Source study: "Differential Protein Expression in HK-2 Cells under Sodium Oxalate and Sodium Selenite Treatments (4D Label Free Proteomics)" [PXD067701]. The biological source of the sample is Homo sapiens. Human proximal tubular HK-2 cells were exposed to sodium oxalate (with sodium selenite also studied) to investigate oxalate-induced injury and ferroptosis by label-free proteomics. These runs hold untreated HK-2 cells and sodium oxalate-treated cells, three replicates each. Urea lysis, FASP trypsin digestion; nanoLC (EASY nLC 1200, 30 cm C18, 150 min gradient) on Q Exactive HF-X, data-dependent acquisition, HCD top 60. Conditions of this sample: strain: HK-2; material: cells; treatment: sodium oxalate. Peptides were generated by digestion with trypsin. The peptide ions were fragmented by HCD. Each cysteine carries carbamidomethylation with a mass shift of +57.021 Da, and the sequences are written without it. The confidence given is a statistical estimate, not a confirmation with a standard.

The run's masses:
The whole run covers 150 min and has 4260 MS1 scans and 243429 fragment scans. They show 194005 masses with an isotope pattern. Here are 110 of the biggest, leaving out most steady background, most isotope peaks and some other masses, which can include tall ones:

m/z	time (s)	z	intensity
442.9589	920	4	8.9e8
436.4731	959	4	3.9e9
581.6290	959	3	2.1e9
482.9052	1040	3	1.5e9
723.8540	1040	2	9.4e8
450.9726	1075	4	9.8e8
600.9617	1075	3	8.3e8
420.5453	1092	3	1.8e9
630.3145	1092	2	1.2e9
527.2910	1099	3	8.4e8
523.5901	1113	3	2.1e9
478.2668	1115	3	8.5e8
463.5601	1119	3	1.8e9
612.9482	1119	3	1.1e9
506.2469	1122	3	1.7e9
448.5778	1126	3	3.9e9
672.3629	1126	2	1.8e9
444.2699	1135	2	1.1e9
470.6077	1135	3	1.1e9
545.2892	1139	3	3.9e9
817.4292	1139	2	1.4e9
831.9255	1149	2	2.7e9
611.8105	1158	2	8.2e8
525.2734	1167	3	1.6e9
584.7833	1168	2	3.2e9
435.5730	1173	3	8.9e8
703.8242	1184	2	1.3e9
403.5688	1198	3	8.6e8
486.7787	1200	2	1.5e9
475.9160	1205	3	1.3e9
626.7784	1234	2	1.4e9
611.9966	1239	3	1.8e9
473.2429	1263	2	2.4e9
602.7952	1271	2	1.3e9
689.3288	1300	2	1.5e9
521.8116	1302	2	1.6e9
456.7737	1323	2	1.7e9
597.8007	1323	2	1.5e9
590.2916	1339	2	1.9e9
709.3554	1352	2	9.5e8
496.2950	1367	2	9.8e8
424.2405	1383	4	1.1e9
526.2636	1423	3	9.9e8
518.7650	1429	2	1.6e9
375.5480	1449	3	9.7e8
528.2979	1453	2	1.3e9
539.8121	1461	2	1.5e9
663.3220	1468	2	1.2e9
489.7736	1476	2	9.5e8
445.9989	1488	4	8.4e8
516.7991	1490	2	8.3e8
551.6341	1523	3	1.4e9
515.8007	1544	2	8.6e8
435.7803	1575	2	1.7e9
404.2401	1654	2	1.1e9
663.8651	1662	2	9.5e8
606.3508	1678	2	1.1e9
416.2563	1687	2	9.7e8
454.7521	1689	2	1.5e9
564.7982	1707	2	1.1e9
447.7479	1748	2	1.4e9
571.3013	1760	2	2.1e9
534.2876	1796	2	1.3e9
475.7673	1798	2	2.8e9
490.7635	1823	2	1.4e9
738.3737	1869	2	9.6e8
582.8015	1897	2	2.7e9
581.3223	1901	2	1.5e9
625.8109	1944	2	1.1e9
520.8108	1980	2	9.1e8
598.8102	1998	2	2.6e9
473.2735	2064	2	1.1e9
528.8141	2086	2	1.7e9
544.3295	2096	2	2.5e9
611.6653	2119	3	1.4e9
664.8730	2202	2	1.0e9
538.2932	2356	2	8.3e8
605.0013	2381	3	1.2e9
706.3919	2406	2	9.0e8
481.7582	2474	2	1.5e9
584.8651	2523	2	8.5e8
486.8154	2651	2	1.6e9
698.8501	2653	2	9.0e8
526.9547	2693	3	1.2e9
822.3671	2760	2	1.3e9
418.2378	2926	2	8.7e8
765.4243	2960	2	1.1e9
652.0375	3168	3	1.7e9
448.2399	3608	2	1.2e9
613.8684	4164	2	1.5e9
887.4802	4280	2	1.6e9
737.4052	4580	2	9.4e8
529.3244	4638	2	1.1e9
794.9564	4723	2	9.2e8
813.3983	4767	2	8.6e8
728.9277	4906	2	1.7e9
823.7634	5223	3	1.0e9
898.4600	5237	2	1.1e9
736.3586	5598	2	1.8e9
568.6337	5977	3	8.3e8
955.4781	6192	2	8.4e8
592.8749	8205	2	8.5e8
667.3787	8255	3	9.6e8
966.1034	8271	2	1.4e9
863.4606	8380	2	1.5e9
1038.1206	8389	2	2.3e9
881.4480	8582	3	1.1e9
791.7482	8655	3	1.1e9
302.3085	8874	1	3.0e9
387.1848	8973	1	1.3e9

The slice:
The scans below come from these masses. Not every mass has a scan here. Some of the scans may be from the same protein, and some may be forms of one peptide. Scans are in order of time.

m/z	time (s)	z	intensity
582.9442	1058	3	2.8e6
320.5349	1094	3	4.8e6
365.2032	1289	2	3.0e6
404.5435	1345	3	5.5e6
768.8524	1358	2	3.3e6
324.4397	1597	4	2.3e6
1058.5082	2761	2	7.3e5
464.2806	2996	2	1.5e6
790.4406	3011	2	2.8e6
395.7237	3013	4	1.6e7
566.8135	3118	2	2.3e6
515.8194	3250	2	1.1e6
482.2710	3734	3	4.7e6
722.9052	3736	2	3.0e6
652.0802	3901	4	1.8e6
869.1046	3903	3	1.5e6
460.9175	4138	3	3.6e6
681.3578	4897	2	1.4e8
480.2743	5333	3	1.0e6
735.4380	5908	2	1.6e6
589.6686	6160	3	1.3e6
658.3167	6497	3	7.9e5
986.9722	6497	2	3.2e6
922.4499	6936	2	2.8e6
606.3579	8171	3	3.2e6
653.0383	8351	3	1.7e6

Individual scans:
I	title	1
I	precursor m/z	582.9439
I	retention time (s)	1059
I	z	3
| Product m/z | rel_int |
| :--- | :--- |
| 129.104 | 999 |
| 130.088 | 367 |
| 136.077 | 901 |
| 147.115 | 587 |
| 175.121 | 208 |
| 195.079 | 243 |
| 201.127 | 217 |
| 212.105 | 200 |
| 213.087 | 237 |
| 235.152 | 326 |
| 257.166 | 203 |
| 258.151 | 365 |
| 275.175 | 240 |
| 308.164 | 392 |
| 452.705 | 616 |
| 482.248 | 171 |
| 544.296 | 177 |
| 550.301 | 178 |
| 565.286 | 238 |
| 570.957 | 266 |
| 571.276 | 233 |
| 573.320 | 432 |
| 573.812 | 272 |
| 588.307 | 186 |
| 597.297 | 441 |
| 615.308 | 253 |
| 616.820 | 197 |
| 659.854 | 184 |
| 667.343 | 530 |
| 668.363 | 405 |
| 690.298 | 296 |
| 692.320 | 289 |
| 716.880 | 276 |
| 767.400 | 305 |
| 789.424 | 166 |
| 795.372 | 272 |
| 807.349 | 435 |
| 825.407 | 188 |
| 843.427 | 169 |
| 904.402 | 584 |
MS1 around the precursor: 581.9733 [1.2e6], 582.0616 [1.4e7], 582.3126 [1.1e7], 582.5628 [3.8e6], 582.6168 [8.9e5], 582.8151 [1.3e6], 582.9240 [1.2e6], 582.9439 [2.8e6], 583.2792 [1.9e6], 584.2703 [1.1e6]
Peak identities: y1 at 147.115, y6 at 692.320, y7 at 807.349, y8 at 904.402, y8++ at 452.705, b5 at 615.308, b7 at 843.427, y1-H2O at 129.104, y1-NH3 at 130.088, b5-H2O at 597.297, b7-H2O at 825.407, a2 at 201.127
What it could be:
1. EVKEEIDPDEEESAK [good, 90%]
From: Ribosome biogenesis protein BMS1 homolog (BMS1, Q14692)

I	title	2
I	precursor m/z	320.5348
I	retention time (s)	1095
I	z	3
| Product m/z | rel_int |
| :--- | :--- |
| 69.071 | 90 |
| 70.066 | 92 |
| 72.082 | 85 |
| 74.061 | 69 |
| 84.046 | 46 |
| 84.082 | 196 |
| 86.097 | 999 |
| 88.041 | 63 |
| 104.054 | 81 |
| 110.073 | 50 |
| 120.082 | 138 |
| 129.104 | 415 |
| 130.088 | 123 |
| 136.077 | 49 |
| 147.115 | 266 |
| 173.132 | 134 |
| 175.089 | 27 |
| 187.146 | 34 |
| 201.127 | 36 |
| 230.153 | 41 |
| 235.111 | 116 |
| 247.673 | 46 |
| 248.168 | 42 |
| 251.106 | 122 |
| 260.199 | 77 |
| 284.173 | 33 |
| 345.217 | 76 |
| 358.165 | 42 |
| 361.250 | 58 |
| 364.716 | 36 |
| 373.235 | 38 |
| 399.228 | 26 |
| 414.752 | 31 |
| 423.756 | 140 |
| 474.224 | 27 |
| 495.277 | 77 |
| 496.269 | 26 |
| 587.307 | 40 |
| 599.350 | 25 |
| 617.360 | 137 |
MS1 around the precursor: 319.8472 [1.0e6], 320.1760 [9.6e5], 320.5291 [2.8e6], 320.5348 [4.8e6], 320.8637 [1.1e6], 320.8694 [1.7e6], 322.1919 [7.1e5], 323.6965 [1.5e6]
Peak identities: y1 at 147.115, y1++ at 74.061, y2 at 260.199, y3++ at 187.146, y5 at 617.360, y6++ at 373.235, y7++ at 423.756, b5 at 587.307, y1-H2O at 129.104, y1-NH3 at 130.088, y5-H2O at 599.350, y6-NH3++ at 364.716, y7-H2O++ at 414.752, int. TK at 230.153, int. EDI at 358.165, int. TKED at 474.224, immonium E-H2O at 84.046, immonium K-NH3 at 84.082, immonium L/I at 86.097, immonium D at 88.041
What it could be:
1. LTKEDIIK [firm, 99%]
From: Insulin-degrading enzyme (IDE, P14735)

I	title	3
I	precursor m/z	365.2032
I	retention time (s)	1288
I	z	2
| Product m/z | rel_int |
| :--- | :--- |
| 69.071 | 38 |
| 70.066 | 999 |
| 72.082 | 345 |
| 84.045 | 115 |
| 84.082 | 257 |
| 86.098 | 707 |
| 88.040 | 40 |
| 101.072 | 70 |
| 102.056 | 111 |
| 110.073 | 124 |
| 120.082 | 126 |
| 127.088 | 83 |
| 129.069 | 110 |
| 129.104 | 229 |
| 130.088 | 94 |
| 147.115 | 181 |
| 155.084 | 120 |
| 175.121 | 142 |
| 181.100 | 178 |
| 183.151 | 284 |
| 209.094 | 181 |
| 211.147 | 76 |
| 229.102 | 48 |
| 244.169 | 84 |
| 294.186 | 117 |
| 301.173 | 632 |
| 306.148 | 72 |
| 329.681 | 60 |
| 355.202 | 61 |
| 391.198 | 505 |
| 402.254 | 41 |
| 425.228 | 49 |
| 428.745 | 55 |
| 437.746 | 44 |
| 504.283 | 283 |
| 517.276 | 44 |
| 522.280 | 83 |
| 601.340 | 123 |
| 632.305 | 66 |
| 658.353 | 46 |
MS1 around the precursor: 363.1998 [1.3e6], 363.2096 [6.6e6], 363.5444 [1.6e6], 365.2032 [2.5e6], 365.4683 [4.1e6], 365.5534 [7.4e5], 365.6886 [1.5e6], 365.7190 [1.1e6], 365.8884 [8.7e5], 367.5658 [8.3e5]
Peak identities: y1 at 175.121, y3 at 391.198, y4 at 504.283, y5 at 601.340, y5++ at 301.173, y6 at 658.353, y6++ at 329.681, b2 at 129.069, a2 at 101.072, int. GP-CO at 127.088, int. GP at 155.084, int. PI-CO at 183.151, int. PI at 211.147, int. GPIS at 355.202, immonium P at 70.066, immonium E-H2O at 84.045, immonium L/I at 86.098, immonium E at 102.056
What it could be:
1. AGPISER [firm, 98%]
From: Splicing factor 3B subunit 4 (SF3B4, Q15427)

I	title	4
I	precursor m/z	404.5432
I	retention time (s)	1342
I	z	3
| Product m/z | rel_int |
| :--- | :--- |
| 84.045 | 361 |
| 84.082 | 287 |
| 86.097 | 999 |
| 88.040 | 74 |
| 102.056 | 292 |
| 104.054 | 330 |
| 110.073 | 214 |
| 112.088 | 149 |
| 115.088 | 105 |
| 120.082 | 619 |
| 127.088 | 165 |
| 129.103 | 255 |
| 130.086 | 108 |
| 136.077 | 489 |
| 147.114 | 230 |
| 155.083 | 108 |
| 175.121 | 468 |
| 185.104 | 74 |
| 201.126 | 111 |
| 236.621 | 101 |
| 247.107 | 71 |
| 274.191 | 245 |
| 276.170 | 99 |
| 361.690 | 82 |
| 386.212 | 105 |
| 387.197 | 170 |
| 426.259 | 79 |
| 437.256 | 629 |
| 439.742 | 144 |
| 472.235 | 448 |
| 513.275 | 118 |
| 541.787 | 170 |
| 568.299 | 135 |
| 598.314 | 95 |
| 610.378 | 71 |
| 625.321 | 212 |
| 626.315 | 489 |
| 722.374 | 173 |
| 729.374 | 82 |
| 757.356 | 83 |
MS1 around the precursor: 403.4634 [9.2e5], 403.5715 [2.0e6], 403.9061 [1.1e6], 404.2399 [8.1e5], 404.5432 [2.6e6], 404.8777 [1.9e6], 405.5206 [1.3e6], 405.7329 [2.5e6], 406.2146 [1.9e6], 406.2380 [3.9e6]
Peak identities: y1 at 175.121, y2 at 274.191, y3 at 437.256, y4 at 568.299, y5 at 625.321, y6 at 722.374, y6++ at 361.690, y7++ at 439.742, y8++ at 513.275, y9++ at 541.787, b4-H2O at 472.235, b4-H2O++ at 236.621, b6-H2O at 626.315, b7-H2O at 757.356, a1 at 102.056, int. PG-CO at 127.088, int. PG at 155.083, immonium E-H2O at 84.045, immonium M at 104.054, immonium R-NH3 at 112.088, immonium F at 120.082, immonium Y at 136.077
What it could be:
1. EGFRPGMYVR [firm, 99%]
From: Ribosome biogenesis protein BMS1 homolog (BMS1, Q14692)

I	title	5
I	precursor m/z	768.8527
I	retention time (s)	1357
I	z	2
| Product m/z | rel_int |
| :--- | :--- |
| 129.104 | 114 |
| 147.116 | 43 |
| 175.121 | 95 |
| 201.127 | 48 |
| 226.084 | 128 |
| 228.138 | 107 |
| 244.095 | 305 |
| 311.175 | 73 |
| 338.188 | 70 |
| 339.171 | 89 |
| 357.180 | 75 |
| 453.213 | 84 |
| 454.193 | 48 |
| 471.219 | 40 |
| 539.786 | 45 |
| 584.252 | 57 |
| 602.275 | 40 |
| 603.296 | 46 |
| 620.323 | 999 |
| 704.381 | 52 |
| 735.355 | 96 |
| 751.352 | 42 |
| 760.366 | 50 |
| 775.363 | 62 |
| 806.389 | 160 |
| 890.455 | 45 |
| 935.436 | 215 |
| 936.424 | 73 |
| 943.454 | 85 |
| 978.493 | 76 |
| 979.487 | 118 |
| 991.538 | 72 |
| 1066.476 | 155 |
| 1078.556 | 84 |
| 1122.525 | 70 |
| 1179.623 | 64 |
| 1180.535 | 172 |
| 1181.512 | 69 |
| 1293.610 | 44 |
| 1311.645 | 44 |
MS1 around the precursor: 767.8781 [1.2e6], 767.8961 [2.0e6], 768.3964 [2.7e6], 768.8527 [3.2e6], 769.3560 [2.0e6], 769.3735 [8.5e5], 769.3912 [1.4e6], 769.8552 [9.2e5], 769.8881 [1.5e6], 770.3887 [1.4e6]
Peak identities: y1 at 175.121, y2 at 338.188, y5 at 620.323, y6 at 735.355, y7 at 806.389, y8 at 935.436, y9 at 1066.476, y10 at 1180.535, y11 at 1293.610, b2 at 244.095, b3 at 357.180, b4 at 471.219, b5 at 602.275, y5-NH3 at 603.296, b2-H2O at 226.084, b3-H2O at 339.171, b4-H2O at 453.213, b4-NH3 at 454.193, b5-H2O at 584.252, b11-H2O at 1181.512, int. NL at 228.138
What it could be:
1. ENLNMEADPGQYR [firm, 99%]
From: Basigin (BSG, P35613)

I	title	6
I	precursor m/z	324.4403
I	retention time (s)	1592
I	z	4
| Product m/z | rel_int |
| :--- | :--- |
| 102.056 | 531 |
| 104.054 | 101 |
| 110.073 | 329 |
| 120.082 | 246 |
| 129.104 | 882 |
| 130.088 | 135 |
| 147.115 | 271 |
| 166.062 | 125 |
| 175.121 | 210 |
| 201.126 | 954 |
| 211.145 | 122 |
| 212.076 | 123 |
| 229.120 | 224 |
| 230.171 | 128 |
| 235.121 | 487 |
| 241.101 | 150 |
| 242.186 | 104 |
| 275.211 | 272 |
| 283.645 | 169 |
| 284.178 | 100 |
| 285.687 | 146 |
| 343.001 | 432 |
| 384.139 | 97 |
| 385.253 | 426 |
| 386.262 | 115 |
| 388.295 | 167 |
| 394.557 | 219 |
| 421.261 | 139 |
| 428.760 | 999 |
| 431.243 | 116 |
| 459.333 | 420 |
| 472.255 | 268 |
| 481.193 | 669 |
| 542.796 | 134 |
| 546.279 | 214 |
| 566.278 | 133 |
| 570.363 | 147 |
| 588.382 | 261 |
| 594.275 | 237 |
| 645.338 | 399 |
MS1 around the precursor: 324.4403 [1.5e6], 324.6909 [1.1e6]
Peak identities: y1 at 147.115, y2 at 275.211, y3 at 388.295, y4 at 459.333, y4++ at 230.171, y5 at 588.382, y9++ at 542.796, y10+++ at 394.557, b2 at 211.145, b5 at 594.275, y1-H2O at 129.104, y1-NH3 at 130.088, y5-H2O at 570.363, y5-H2O++ at 285.687, a5 at 566.278, int. HMD at 384.139, int. PHMD at 481.193, immonium E at 102.056, immonium M at 104.054, immonium H at 110.073
What it could be:
1. IPHMDIEALKK [firm, 99%]
From: Large ribosomal subunit protein uL1 (RPL10A, P62906)

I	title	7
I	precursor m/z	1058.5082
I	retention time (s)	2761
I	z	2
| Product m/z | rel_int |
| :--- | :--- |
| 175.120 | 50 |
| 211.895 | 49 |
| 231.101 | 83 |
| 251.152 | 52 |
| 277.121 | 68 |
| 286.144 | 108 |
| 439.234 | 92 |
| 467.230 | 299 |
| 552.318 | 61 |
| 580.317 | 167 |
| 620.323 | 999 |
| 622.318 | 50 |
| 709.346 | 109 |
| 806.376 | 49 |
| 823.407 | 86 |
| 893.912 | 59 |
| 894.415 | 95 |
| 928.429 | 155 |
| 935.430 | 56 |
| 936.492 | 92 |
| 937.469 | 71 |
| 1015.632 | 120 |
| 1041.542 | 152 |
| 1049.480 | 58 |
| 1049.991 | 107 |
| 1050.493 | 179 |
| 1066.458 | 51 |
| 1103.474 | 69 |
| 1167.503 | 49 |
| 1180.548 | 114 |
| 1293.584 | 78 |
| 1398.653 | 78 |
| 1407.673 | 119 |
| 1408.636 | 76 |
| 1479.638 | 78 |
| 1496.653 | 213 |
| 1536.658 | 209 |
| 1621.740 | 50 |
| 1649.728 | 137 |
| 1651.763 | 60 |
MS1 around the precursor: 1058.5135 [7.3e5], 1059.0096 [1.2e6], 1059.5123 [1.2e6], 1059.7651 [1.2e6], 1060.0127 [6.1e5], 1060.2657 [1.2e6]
Compared with scan 5, this peptide measures about 579.31 Da heavier. Shared peaks include scan 5's y1, y5, y7, y8, y9 and y11. Moved by the same mass: that scan's b2 to 823.407 (b7 here), b3 to 936.492 (b8 here).
Peak identities: y1 at 175.120, y5 at 620.323, y7 at 806.376, y8 at 935.430, y9 at 1066.458, y11 at 1293.584, y13 at 1536.658, y14 at 1649.728, y15++ at 893.912, b4 at 467.230, b5 at 580.317, b6 at 709.346, b7 at 823.407, b8 at 936.492, b13 at 1496.653, b13-NH3 at 1479.638, p-H2O++ at 1049.480, p-NH3++ at 1049.991, int. LH at 251.152, y15++ M+1 at 894.415, p-NH3++ M+1 at 1050.493
What it could be:
1. SELHIENLNMEADPGQYR [firm, 99%]
From: Basigin (BSG, P35613)

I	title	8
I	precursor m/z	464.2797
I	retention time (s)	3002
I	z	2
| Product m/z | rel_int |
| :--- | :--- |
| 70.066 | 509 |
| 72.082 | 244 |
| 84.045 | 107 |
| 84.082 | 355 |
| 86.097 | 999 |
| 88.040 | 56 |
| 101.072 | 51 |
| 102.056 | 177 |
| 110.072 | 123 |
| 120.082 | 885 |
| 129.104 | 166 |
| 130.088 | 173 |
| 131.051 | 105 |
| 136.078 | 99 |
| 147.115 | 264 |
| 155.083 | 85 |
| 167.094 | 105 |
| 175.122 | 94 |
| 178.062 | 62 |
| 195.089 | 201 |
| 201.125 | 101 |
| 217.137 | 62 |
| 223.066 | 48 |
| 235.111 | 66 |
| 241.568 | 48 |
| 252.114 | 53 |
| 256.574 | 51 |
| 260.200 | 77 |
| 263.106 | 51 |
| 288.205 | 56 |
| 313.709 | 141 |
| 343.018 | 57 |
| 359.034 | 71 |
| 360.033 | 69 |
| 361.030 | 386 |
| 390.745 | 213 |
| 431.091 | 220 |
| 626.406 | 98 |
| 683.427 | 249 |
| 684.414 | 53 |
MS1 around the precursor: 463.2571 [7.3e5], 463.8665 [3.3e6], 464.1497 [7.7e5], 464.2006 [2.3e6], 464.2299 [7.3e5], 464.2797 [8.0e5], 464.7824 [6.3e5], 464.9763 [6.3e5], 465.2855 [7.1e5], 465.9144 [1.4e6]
Peak identities: y1 at 175.122, y2 at 288.205, y6 at 626.406, y6++ at 313.709, y7 at 683.427, y8++ at 390.745, a2 at 217.137, int. PG at 155.083, immonium P at 70.066, immonium L/I at 86.097, immonium F at 120.082
What it could be:
1. FPGPGLAIR [firm, 98%]
From: GMP synthase [glutamine-hydrolyzing] (GMPS, P49915)

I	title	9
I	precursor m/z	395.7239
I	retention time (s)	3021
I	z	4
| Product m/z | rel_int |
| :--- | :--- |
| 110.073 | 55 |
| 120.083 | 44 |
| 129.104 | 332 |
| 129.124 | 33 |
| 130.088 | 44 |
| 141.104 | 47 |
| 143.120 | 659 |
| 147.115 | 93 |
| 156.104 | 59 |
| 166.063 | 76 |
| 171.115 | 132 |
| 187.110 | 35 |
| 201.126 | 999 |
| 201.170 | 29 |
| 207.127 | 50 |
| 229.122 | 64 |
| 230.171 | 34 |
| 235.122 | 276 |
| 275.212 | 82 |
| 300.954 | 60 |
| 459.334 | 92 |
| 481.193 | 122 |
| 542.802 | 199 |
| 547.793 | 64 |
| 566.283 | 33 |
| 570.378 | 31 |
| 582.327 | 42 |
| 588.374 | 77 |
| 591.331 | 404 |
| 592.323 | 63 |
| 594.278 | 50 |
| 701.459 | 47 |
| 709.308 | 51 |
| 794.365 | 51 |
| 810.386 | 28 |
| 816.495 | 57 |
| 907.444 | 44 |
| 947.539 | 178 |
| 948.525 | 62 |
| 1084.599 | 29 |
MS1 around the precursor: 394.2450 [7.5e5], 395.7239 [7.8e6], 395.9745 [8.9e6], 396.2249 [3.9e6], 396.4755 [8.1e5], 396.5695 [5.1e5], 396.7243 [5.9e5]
Against scan 6, this peptide measures about 285.13 Da heavier. The peaks in common include that scan's y1, y2, y4, y4++, y5 and y9++.
Peak identities: y1 at 147.115, y2 at 275.212, y4 at 459.334, y4++ at 230.171, y5 at 588.374, y6 at 701.459, y7 at 816.495, y8 at 947.539, y9 at 1084.599, y9++ at 542.802, y10++ at 591.331, b2 at 171.115, y1-H2O at 129.104, y1-NH3 at 130.088, y10-H2O++ at 582.327, a2 at 143.120, int. DI-CO at 201.126, int. PH-CO at 207.127, int. DI at 229.122, int. PH at 235.122, int. PHMD at 481.193, int. PHMDI at 594.278, immonium H at 110.073
What it could be:
1. AVDIPHMDIEALKK [firm, 99%]
From: Large ribosomal subunit protein uL1 (RPL10A, P62906)

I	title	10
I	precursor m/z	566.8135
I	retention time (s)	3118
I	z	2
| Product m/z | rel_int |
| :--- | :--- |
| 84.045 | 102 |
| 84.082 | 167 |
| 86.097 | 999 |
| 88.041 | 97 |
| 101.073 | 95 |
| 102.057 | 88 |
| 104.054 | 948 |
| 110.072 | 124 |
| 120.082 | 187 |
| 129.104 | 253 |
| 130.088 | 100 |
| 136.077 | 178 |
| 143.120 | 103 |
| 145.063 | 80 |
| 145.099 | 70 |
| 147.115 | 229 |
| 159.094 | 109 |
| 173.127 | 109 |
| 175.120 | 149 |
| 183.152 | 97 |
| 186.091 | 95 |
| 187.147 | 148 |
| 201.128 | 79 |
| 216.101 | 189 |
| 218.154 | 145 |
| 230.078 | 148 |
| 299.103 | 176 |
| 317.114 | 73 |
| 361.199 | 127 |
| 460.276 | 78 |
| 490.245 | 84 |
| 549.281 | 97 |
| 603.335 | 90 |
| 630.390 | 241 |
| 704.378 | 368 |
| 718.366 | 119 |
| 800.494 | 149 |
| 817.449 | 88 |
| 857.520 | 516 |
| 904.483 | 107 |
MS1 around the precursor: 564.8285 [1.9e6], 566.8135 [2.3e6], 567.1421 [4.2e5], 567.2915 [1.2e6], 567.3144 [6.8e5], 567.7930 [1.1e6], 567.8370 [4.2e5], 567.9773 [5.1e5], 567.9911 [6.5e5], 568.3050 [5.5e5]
Peak identities: y1 at 147.115, y2 at 218.154, y4 at 460.276, y6 at 630.390, y8 at 800.494, y9 at 857.520, b2 at 145.063, y1-H2O at 129.104, y1-NH3 at 130.088, y2-NH3 at 201.128, immonium E-H2O at 84.045, immonium K-NH3 at 84.082, immonium L/I at 86.097, immonium E at 102.057, immonium M at 104.054
What it could be:
1. SGMGGLGLEIAK [firm, 99%]
From: Ubiquitin-like modifier-activating enzyme 6 (UBA6, A0AVT1)

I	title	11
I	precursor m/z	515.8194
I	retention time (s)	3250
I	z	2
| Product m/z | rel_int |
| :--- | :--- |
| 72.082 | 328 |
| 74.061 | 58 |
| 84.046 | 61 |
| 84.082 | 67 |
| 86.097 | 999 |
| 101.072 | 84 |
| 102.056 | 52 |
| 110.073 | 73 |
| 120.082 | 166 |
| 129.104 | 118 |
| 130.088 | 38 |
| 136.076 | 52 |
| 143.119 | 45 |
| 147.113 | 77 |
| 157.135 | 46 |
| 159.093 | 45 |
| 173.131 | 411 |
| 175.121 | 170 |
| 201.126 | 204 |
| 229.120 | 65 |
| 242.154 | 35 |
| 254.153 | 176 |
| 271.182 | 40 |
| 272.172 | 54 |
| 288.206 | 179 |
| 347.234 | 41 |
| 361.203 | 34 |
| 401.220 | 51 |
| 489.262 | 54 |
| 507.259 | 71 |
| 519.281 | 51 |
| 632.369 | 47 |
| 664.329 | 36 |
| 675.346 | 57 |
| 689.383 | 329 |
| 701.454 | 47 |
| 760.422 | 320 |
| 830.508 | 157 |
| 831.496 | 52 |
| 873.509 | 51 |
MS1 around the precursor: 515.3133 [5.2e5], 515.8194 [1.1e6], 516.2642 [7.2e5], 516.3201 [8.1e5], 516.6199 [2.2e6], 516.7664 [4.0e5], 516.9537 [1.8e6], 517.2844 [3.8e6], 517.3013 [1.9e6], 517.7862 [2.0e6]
Peak identities: y1 at 147.113, y3 at 347.234, y6 at 701.454, y7 at 830.508, b2 at 201.126, y1-H2O at 129.104, y1-NH3 at 130.088, a1 at 74.061, a2 at 173.131, int. VE at 229.120, int. LQ at 242.154, immonium V at 72.082, immonium E-H2O at 84.046, immonium K-NH3 at 84.082, immonium L/I at 86.097, immonium Q at 101.072, immonium E at 102.056
What it could be:
1. TVELQISLK [tentative, 60%]
2. another sequence or form [tentative, 40%]
From: Large ribosomal subunit protein uL1 (RPL10A, P62906), if the peptide is right

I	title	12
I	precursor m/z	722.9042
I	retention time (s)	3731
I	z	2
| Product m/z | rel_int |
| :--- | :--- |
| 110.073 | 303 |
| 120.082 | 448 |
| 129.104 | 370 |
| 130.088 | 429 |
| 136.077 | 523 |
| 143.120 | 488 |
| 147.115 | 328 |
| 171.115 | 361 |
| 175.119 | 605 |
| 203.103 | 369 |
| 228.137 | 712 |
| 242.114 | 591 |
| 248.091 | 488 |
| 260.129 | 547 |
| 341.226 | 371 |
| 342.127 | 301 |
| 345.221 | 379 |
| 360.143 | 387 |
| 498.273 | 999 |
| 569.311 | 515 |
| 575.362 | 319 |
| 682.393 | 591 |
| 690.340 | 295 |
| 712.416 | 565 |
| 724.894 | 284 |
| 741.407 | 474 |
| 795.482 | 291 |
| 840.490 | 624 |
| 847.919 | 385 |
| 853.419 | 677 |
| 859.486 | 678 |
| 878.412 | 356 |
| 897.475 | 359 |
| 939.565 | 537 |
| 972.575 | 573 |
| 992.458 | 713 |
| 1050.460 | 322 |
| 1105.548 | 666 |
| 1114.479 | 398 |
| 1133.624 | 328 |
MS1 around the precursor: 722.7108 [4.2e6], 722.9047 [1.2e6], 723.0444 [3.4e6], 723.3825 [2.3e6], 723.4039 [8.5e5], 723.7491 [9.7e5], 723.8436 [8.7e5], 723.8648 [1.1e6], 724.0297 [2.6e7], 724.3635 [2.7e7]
Peak identities: y1 at 175.119, y5 at 575.362, y6 at 712.416, y7 at 859.486, y8 at 972.575, b3 at 360.143, b3-H2O at 342.127, a2 at 203.103, immonium H at 110.073, immonium F at 120.082
What it could be:
1. ETEILFHSSLLR [firm, 99%]
From: Nucleolar protein 6 (NOL6, Q9H6R4)

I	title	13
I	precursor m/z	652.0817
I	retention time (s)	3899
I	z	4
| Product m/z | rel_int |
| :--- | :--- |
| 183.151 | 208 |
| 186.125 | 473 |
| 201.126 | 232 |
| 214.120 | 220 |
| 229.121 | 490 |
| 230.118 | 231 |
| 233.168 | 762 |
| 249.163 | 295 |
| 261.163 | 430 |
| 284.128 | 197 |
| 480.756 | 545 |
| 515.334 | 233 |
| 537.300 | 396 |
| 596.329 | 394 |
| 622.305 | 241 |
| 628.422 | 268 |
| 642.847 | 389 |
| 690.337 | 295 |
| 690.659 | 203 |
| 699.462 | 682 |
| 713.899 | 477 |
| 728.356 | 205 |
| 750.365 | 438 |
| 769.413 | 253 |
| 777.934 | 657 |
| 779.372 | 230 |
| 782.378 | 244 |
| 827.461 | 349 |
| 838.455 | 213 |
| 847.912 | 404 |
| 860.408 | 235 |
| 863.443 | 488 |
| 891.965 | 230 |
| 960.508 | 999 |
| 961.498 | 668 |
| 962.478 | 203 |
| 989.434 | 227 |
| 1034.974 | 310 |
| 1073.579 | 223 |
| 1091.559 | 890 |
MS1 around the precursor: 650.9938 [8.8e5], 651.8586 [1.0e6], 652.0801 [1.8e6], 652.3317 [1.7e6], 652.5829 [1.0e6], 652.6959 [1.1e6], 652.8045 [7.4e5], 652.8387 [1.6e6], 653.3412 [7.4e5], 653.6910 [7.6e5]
Peak identities: y5 at 596.329, y7 at 838.455, y13++ at 779.372, y14++ at 847.912, y18++ at 1034.974, y18+++ at 690.337, y20+++ at 782.378, b2 at 261.163, b4 at 537.300, a2 at 233.168
What it could be:
1. LFYLSGMVHGEYQNQEIHNLGR [good, 90%]
From: Ribosome biogenesis protein BMS1 homolog (BMS1, Q14692)

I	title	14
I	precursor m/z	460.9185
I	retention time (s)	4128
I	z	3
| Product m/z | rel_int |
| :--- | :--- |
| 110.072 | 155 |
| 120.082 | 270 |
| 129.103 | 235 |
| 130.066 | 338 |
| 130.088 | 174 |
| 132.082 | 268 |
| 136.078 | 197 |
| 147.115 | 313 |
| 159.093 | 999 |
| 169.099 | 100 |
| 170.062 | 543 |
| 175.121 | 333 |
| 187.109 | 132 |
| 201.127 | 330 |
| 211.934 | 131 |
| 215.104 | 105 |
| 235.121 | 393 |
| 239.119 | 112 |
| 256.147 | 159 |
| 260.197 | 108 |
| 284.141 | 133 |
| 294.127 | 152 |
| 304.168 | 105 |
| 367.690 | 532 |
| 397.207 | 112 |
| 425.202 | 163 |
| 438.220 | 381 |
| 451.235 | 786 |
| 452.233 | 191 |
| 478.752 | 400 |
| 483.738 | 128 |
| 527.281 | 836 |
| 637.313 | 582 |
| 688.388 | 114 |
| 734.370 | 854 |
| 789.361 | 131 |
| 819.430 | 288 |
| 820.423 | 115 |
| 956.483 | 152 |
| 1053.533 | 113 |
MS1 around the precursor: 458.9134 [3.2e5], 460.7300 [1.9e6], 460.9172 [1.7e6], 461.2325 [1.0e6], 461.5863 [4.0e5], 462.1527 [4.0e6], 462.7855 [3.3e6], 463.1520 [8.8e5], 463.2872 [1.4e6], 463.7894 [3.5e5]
Peak identities: y1 at 147.115, y2 at 260.197, y6 at 688.388, y7 at 819.430, y8 at 956.483, y8++ at 478.752, y9 at 1053.533, y9++ at 527.281, b2 at 215.104, y1-H2O at 129.103, y1-NH3 at 130.088, a2 at 187.109, immonium H at 110.072
What it could be:
1. VDIPHMDIEALK [firm, 99%]
From: Large ribosomal subunit protein uL1 (RPL10A, P62906)

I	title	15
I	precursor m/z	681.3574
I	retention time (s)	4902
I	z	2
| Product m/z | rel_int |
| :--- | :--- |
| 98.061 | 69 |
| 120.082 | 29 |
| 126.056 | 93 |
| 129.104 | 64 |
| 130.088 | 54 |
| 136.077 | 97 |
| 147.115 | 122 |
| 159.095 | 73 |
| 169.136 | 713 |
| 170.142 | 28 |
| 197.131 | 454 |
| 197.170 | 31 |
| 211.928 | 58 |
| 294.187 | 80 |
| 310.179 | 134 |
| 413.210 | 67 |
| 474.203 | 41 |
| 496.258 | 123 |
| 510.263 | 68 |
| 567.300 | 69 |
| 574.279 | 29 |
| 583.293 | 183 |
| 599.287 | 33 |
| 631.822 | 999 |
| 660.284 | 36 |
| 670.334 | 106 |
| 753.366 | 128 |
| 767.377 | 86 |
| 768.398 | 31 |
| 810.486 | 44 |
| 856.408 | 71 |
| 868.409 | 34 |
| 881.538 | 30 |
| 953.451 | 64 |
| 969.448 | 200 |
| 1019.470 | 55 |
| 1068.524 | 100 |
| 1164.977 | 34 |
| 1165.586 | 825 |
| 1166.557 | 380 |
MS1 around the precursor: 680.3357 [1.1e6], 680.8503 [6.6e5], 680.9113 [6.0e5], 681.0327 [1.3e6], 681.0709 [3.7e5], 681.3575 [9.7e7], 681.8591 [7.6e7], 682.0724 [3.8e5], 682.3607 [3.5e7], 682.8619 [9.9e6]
Peak identities: y1 at 147.115, y2 at 310.179, y3 at 496.258, y4 at 567.300, y6 at 868.409, y7 at 969.448, y8 at 1068.524, y9 at 1165.586, y9++ at 583.293, y10++ at 631.822, b2 at 197.131, b3 at 294.187, y1-H2O at 129.104, y1-NH3 at 130.088, y9-H2O++ at 574.279, a2 at 169.136, int. PVTD at 413.210, int. TDWA at 474.203, int. PPVTD at 510.263, int. PVTDW at 599.287, immonium Y at 136.077, immonium W at 159.095
What it could be:
1. VPPVTDWAWYK [firm, 99%]
From: Basigin (BSG, P35613)

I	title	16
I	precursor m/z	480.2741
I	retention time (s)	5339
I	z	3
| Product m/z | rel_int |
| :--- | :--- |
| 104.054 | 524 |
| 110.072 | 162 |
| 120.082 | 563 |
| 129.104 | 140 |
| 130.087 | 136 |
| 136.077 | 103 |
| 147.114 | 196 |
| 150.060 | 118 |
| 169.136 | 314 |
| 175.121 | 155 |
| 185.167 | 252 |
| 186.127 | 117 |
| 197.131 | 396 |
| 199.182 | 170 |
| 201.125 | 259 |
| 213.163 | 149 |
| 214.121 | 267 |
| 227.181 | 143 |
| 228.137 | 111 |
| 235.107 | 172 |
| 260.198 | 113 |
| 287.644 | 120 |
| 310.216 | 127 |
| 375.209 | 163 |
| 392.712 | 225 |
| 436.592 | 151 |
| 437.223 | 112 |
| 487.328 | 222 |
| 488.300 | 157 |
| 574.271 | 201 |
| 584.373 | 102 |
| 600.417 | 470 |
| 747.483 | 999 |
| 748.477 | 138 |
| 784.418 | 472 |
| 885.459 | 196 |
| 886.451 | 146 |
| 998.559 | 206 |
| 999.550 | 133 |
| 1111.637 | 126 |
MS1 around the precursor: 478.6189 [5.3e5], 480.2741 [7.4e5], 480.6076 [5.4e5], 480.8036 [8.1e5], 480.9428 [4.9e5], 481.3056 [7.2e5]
Peak identities: y1 at 175.121, y3 at 437.223, y4 at 574.271, y4++ at 287.644, y6 at 784.418, y6++ at 392.712, y7 at 885.459, y8 at 998.559, y9 at 1111.637, y11+++ at 436.592, int. PVI at 310.216, immonium M at 104.054, immonium H at 110.072, immonium F at 120.082
What it could be:
1. MPVILTPLHFDR [firm, 99%]
From: GMP synthase [glutamine-hydrolyzing] (GMPS, P49915)

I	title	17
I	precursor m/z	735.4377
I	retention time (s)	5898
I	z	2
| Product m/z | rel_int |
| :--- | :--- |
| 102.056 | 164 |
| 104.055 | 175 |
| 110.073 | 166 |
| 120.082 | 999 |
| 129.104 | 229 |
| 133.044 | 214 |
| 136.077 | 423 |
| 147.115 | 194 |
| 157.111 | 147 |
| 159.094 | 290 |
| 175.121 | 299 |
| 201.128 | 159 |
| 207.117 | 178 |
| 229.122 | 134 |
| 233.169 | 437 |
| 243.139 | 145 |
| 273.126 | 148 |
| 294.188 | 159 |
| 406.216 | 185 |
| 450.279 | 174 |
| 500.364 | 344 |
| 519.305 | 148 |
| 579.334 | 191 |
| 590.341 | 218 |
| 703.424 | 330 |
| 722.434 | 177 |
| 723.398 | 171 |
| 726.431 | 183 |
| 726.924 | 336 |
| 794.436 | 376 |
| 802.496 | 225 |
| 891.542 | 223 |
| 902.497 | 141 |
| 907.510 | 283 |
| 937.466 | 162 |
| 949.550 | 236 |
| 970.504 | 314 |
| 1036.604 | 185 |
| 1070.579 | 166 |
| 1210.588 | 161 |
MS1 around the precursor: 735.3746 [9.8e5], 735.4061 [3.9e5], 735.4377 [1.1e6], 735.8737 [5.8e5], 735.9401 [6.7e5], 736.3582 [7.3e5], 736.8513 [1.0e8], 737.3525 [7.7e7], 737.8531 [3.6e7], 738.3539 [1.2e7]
Peak identities: y1 at 175.121, y4 at 500.364, y7 at 891.542, b5 at 579.334, b8 at 970.504, y1-H2O at 157.111, p-H2O++ at 726.431, p-NH3++ at 726.924, immonium Y at 136.077
What it could be:
1. RPPLDIYDVLIR [tentative, 45%]
2. another sequence or form [tentative, 55%]
From: Nucleolar protein 6 (NOL6, Q9H6R4), if the peptide is right

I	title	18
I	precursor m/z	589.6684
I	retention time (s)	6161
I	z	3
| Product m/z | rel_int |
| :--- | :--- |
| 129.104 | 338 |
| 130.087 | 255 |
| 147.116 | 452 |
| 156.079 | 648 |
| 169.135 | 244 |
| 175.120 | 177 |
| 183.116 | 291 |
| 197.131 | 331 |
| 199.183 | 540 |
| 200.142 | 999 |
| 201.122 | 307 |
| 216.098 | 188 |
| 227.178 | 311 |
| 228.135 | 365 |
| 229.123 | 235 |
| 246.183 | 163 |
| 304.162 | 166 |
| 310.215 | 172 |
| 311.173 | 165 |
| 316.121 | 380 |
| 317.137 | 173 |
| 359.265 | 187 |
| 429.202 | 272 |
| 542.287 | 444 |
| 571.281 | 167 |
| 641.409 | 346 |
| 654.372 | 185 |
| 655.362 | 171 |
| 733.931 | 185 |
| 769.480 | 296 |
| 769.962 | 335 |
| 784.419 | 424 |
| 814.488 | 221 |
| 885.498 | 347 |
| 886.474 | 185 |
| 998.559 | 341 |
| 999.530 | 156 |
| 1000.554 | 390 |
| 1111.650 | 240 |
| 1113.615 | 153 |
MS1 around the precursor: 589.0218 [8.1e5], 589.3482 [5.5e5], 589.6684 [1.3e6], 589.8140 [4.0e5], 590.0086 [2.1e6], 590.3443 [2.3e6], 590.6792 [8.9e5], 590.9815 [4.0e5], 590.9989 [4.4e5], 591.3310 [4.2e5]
Relative to scan 16, this peptide measures about 328.18 Da heavier. Shared peaks include that scan's y1, y6 and y8.
Peak identities: y1 at 175.120, y6 at 784.419, y8 at 998.559, y11++ at 654.372, b2 at 201.122, b2-H2O at 183.116, b3-H2O at 311.173
What it could be:
1. ISQMPVILTPLHFDR [good, 90%]
From: GMP synthase [glutamine-hydrolyzing] (GMPS, P49915)

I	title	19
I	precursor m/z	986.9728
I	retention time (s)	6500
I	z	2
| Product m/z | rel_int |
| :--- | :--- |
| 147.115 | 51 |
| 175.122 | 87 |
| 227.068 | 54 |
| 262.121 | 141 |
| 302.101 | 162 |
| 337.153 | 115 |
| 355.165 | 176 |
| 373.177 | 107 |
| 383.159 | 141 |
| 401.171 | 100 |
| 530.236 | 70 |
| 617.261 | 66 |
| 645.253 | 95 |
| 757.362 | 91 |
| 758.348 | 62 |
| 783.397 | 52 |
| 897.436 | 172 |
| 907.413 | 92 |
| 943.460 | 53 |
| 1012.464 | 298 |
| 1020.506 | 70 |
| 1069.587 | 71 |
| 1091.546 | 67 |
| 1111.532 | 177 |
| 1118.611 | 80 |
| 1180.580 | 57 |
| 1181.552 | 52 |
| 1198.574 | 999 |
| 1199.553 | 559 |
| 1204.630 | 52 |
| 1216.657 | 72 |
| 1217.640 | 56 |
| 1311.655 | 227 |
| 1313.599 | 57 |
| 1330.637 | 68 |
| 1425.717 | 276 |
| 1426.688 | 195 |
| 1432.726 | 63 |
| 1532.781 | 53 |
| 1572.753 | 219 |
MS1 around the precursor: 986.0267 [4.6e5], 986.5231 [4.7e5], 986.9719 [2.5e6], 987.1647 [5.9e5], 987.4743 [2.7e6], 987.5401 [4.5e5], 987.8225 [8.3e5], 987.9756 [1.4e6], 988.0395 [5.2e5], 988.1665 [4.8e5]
Peak identities: y1 at 175.122, y6 at 783.397, y7 at 897.436, y8 at 1012.464, y9 at 1111.532, y10 at 1198.574, y11 at 1311.655, y12 at 1425.717, y13 at 1572.753, b3 at 302.101, b4 at 401.171, y10-NH3 at 1181.552, b2-H2O at 227.068, b4-H2O at 383.159, b5-H2O at 530.236, b6-NH3 at 645.253, b7-H2O at 757.362, b7-NH3 at 758.348, b9-H2O at 943.460, a4 at 373.177, int. FN at 262.121
What it could be:
1. EDGVFNISVDNTCSLFR [firm, 99%]
From: GMP synthase [glutamine-hydrolyzing] (GMPS, P49915)

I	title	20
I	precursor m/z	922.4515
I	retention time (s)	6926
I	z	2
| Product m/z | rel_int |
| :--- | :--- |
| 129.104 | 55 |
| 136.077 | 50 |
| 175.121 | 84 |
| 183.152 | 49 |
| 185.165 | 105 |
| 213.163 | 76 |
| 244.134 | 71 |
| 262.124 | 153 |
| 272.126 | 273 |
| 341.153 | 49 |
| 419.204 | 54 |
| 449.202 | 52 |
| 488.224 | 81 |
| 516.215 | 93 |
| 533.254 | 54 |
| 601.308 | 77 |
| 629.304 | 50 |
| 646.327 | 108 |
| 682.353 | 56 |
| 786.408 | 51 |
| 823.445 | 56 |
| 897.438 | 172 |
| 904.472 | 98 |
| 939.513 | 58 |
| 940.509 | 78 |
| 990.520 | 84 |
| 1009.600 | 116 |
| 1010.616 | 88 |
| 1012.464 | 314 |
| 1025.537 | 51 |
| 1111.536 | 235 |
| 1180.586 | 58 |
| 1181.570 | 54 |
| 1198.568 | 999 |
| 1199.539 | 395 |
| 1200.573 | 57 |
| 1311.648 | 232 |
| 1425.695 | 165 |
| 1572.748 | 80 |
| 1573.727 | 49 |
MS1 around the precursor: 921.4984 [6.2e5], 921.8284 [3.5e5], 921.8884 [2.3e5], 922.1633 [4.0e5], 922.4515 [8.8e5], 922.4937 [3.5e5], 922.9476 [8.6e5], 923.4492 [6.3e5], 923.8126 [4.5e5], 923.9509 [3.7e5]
Compared with scan 19, the neutral mass is about 129.04 Da lighter. Shared peaks include that scan's y1, y7, y8, y9, y10, y11 and y12. Moved by the same mass: scan 19's b4 to 272.126 (b3 here).
Peak identities: y1 at 175.121, y7 at 897.438, y8 at 1012.464, y9 at 1111.536, y10 at 1198.568, y11 at 1311.648, y12 at 1425.695, b3 at 272.126, b6 at 646.327, b5-NH3 at 516.215, b6-NH3 at 629.304, a3 at 244.134, int. FN at 262.124
What it could be:
1. DGVFNISVDNTCSLFR [firm, 99%]
From: GMP synthase [glutamine-hydrolyzing] (GMPS, P49915)

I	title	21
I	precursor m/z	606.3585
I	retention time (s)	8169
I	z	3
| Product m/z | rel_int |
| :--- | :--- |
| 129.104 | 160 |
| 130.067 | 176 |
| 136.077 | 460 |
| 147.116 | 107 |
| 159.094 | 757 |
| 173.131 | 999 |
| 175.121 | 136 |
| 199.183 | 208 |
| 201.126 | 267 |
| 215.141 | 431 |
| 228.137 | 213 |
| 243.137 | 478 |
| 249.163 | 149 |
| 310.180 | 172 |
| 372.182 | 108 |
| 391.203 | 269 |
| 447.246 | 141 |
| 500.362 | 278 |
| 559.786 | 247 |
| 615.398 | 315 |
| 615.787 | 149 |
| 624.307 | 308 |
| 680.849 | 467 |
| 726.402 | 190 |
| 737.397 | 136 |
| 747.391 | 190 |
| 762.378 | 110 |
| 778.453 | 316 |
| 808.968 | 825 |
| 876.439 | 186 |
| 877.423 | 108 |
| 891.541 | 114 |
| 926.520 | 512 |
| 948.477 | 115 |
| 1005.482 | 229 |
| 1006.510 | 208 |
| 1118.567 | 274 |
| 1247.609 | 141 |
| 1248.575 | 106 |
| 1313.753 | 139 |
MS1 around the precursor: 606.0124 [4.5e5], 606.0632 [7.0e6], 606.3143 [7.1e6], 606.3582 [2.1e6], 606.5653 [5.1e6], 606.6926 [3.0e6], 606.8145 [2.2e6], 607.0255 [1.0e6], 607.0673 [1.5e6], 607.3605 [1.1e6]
Peak identities: y1 at 175.121, y4 at 500.362, y6 at 778.453, y7 at 891.541, y11 at 1313.753, y13++ at 808.968, b2 at 201.126, b8 at 926.520, a2 at 173.131, immonium Y at 136.077
What it could be:
1. TVFRPPLDIYDVLIR [good, 90%]
From: Nucleolar protein 6 (NOL6, Q9H6R4)

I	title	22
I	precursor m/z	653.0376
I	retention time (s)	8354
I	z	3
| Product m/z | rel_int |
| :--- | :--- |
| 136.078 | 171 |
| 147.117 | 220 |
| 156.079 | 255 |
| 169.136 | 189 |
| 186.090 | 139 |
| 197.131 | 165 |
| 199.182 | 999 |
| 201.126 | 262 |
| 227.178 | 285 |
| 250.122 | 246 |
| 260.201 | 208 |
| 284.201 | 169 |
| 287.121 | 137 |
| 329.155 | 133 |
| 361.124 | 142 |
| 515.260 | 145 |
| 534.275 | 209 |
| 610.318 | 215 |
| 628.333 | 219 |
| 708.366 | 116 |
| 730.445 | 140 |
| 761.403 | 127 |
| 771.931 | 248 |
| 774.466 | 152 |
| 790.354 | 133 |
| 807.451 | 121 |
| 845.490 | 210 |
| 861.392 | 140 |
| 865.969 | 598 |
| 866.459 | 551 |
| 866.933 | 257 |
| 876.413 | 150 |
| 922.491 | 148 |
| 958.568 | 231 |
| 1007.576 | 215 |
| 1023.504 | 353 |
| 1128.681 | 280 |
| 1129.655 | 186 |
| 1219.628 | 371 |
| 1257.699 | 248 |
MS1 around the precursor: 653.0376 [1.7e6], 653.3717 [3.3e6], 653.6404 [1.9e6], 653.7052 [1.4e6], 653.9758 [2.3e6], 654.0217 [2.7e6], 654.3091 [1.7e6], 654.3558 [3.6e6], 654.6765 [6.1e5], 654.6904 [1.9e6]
Peak identities: y1 at 147.117, y2 at 260.201, y6 at 730.445, y7 at 845.490, y8 at 958.568, y10 at 1128.681, y11 at 1257.699, y14++ at 771.931, y16++ at 865.969, y17++ at 922.491, b2 at 227.178, b3 at 284.201, a2 at 199.182, int. GMGD at 361.124
What it could be:
1. LLGMGDIEGLIDKVNELK [firm, 99%]
From: Signal recognition particle subunit SRP54 (SRP54, P61011)

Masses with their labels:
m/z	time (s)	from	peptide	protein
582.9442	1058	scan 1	EVKEEIDPDEEESAK	BMS1
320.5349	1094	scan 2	LTKEDIIK	IDE
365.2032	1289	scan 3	AGPISER	SF3B4
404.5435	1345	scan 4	EGFRPGMYVR	BMS1
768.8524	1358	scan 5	ENLNMEADPGQYR	BSG
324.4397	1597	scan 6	IPHMDIEALKK	RPL10A
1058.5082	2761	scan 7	SELHIENLNMEADPGQYR	BSG
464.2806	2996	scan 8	FPGPGLAIR	GMPS
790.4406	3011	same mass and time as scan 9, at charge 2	AVDIPHMDIEALKK	RPL10A
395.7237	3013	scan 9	AVDIPHMDIEALKK	RPL10A
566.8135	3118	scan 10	SGMGGLGLEIAK	UBA6
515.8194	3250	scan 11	TVELQISLK (uncertain)	RPL10A, if the peptide is right
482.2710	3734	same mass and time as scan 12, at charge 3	ETEILFHSSLLR	NOL6
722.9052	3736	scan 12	ETEILFHSSLLR	NOL6
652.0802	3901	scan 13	LFYLSGMVHGEYQNQEIHNLGR	BMS1
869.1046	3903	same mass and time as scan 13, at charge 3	LFYLSGMVHGEYQNQEIHNLGR	BMS1
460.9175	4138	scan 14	VDIPHMDIEALK	RPL10A
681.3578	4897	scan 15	VPPVTDWAWYK	BSG
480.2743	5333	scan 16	MPVILTPLHFDR	GMPS
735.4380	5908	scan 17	RPPLDIYDVLIR (only a guess)	NOL6, if the peptide is right
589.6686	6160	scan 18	ISQMPVILTPLHFDR	GMPS
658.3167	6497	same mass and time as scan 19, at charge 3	EDGVFNISVDNTCSLFR	GMPS
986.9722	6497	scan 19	EDGVFNISVDNTCSLFR	GMPS
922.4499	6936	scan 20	DGVFNISVDNTCSLFR	GMPS
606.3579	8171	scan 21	TVFRPPLDIYDVLIR	NOL6
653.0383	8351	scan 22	LLGMGDIEGLIDKVNELK	SRP54

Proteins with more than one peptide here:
- Scans 1, 4 and 13: 3 peptides of Ribosome biogenesis protein BMS1 homolog (BMS1, Q14692). These scans cover residues 216-237, 808-822 and 878-887 of its 1282 residues.
- Scans 5, 7 and 15: 3 peptides of Basigin (BSG, P35613). These scans cover residues 247-257 and 283-300 of its 385 residues.
- Scans 6, 9 and 14: 3 peptides of Large ribosomal subunit protein uL1 (RPL10A, P62906). These scans cover residues 79-92 of its 217 residues. Scan 11 may belong here too.
- Scans 8, 16, 18, 19 and 20: 5 peptides of GMP synthase [glutamine-hydrolyzing] (GMPS, P49915). These scans cover residues 125-141, 438-446 and 608-622 of its 693 residues.
- Scans 12 and 21: 2 peptides of Nucleolar protein 6 (NOL6, Q9H6R4). These scans cover residues 74-85 and 999-1013 of its 1146 residues. Scan 17 may belong here too.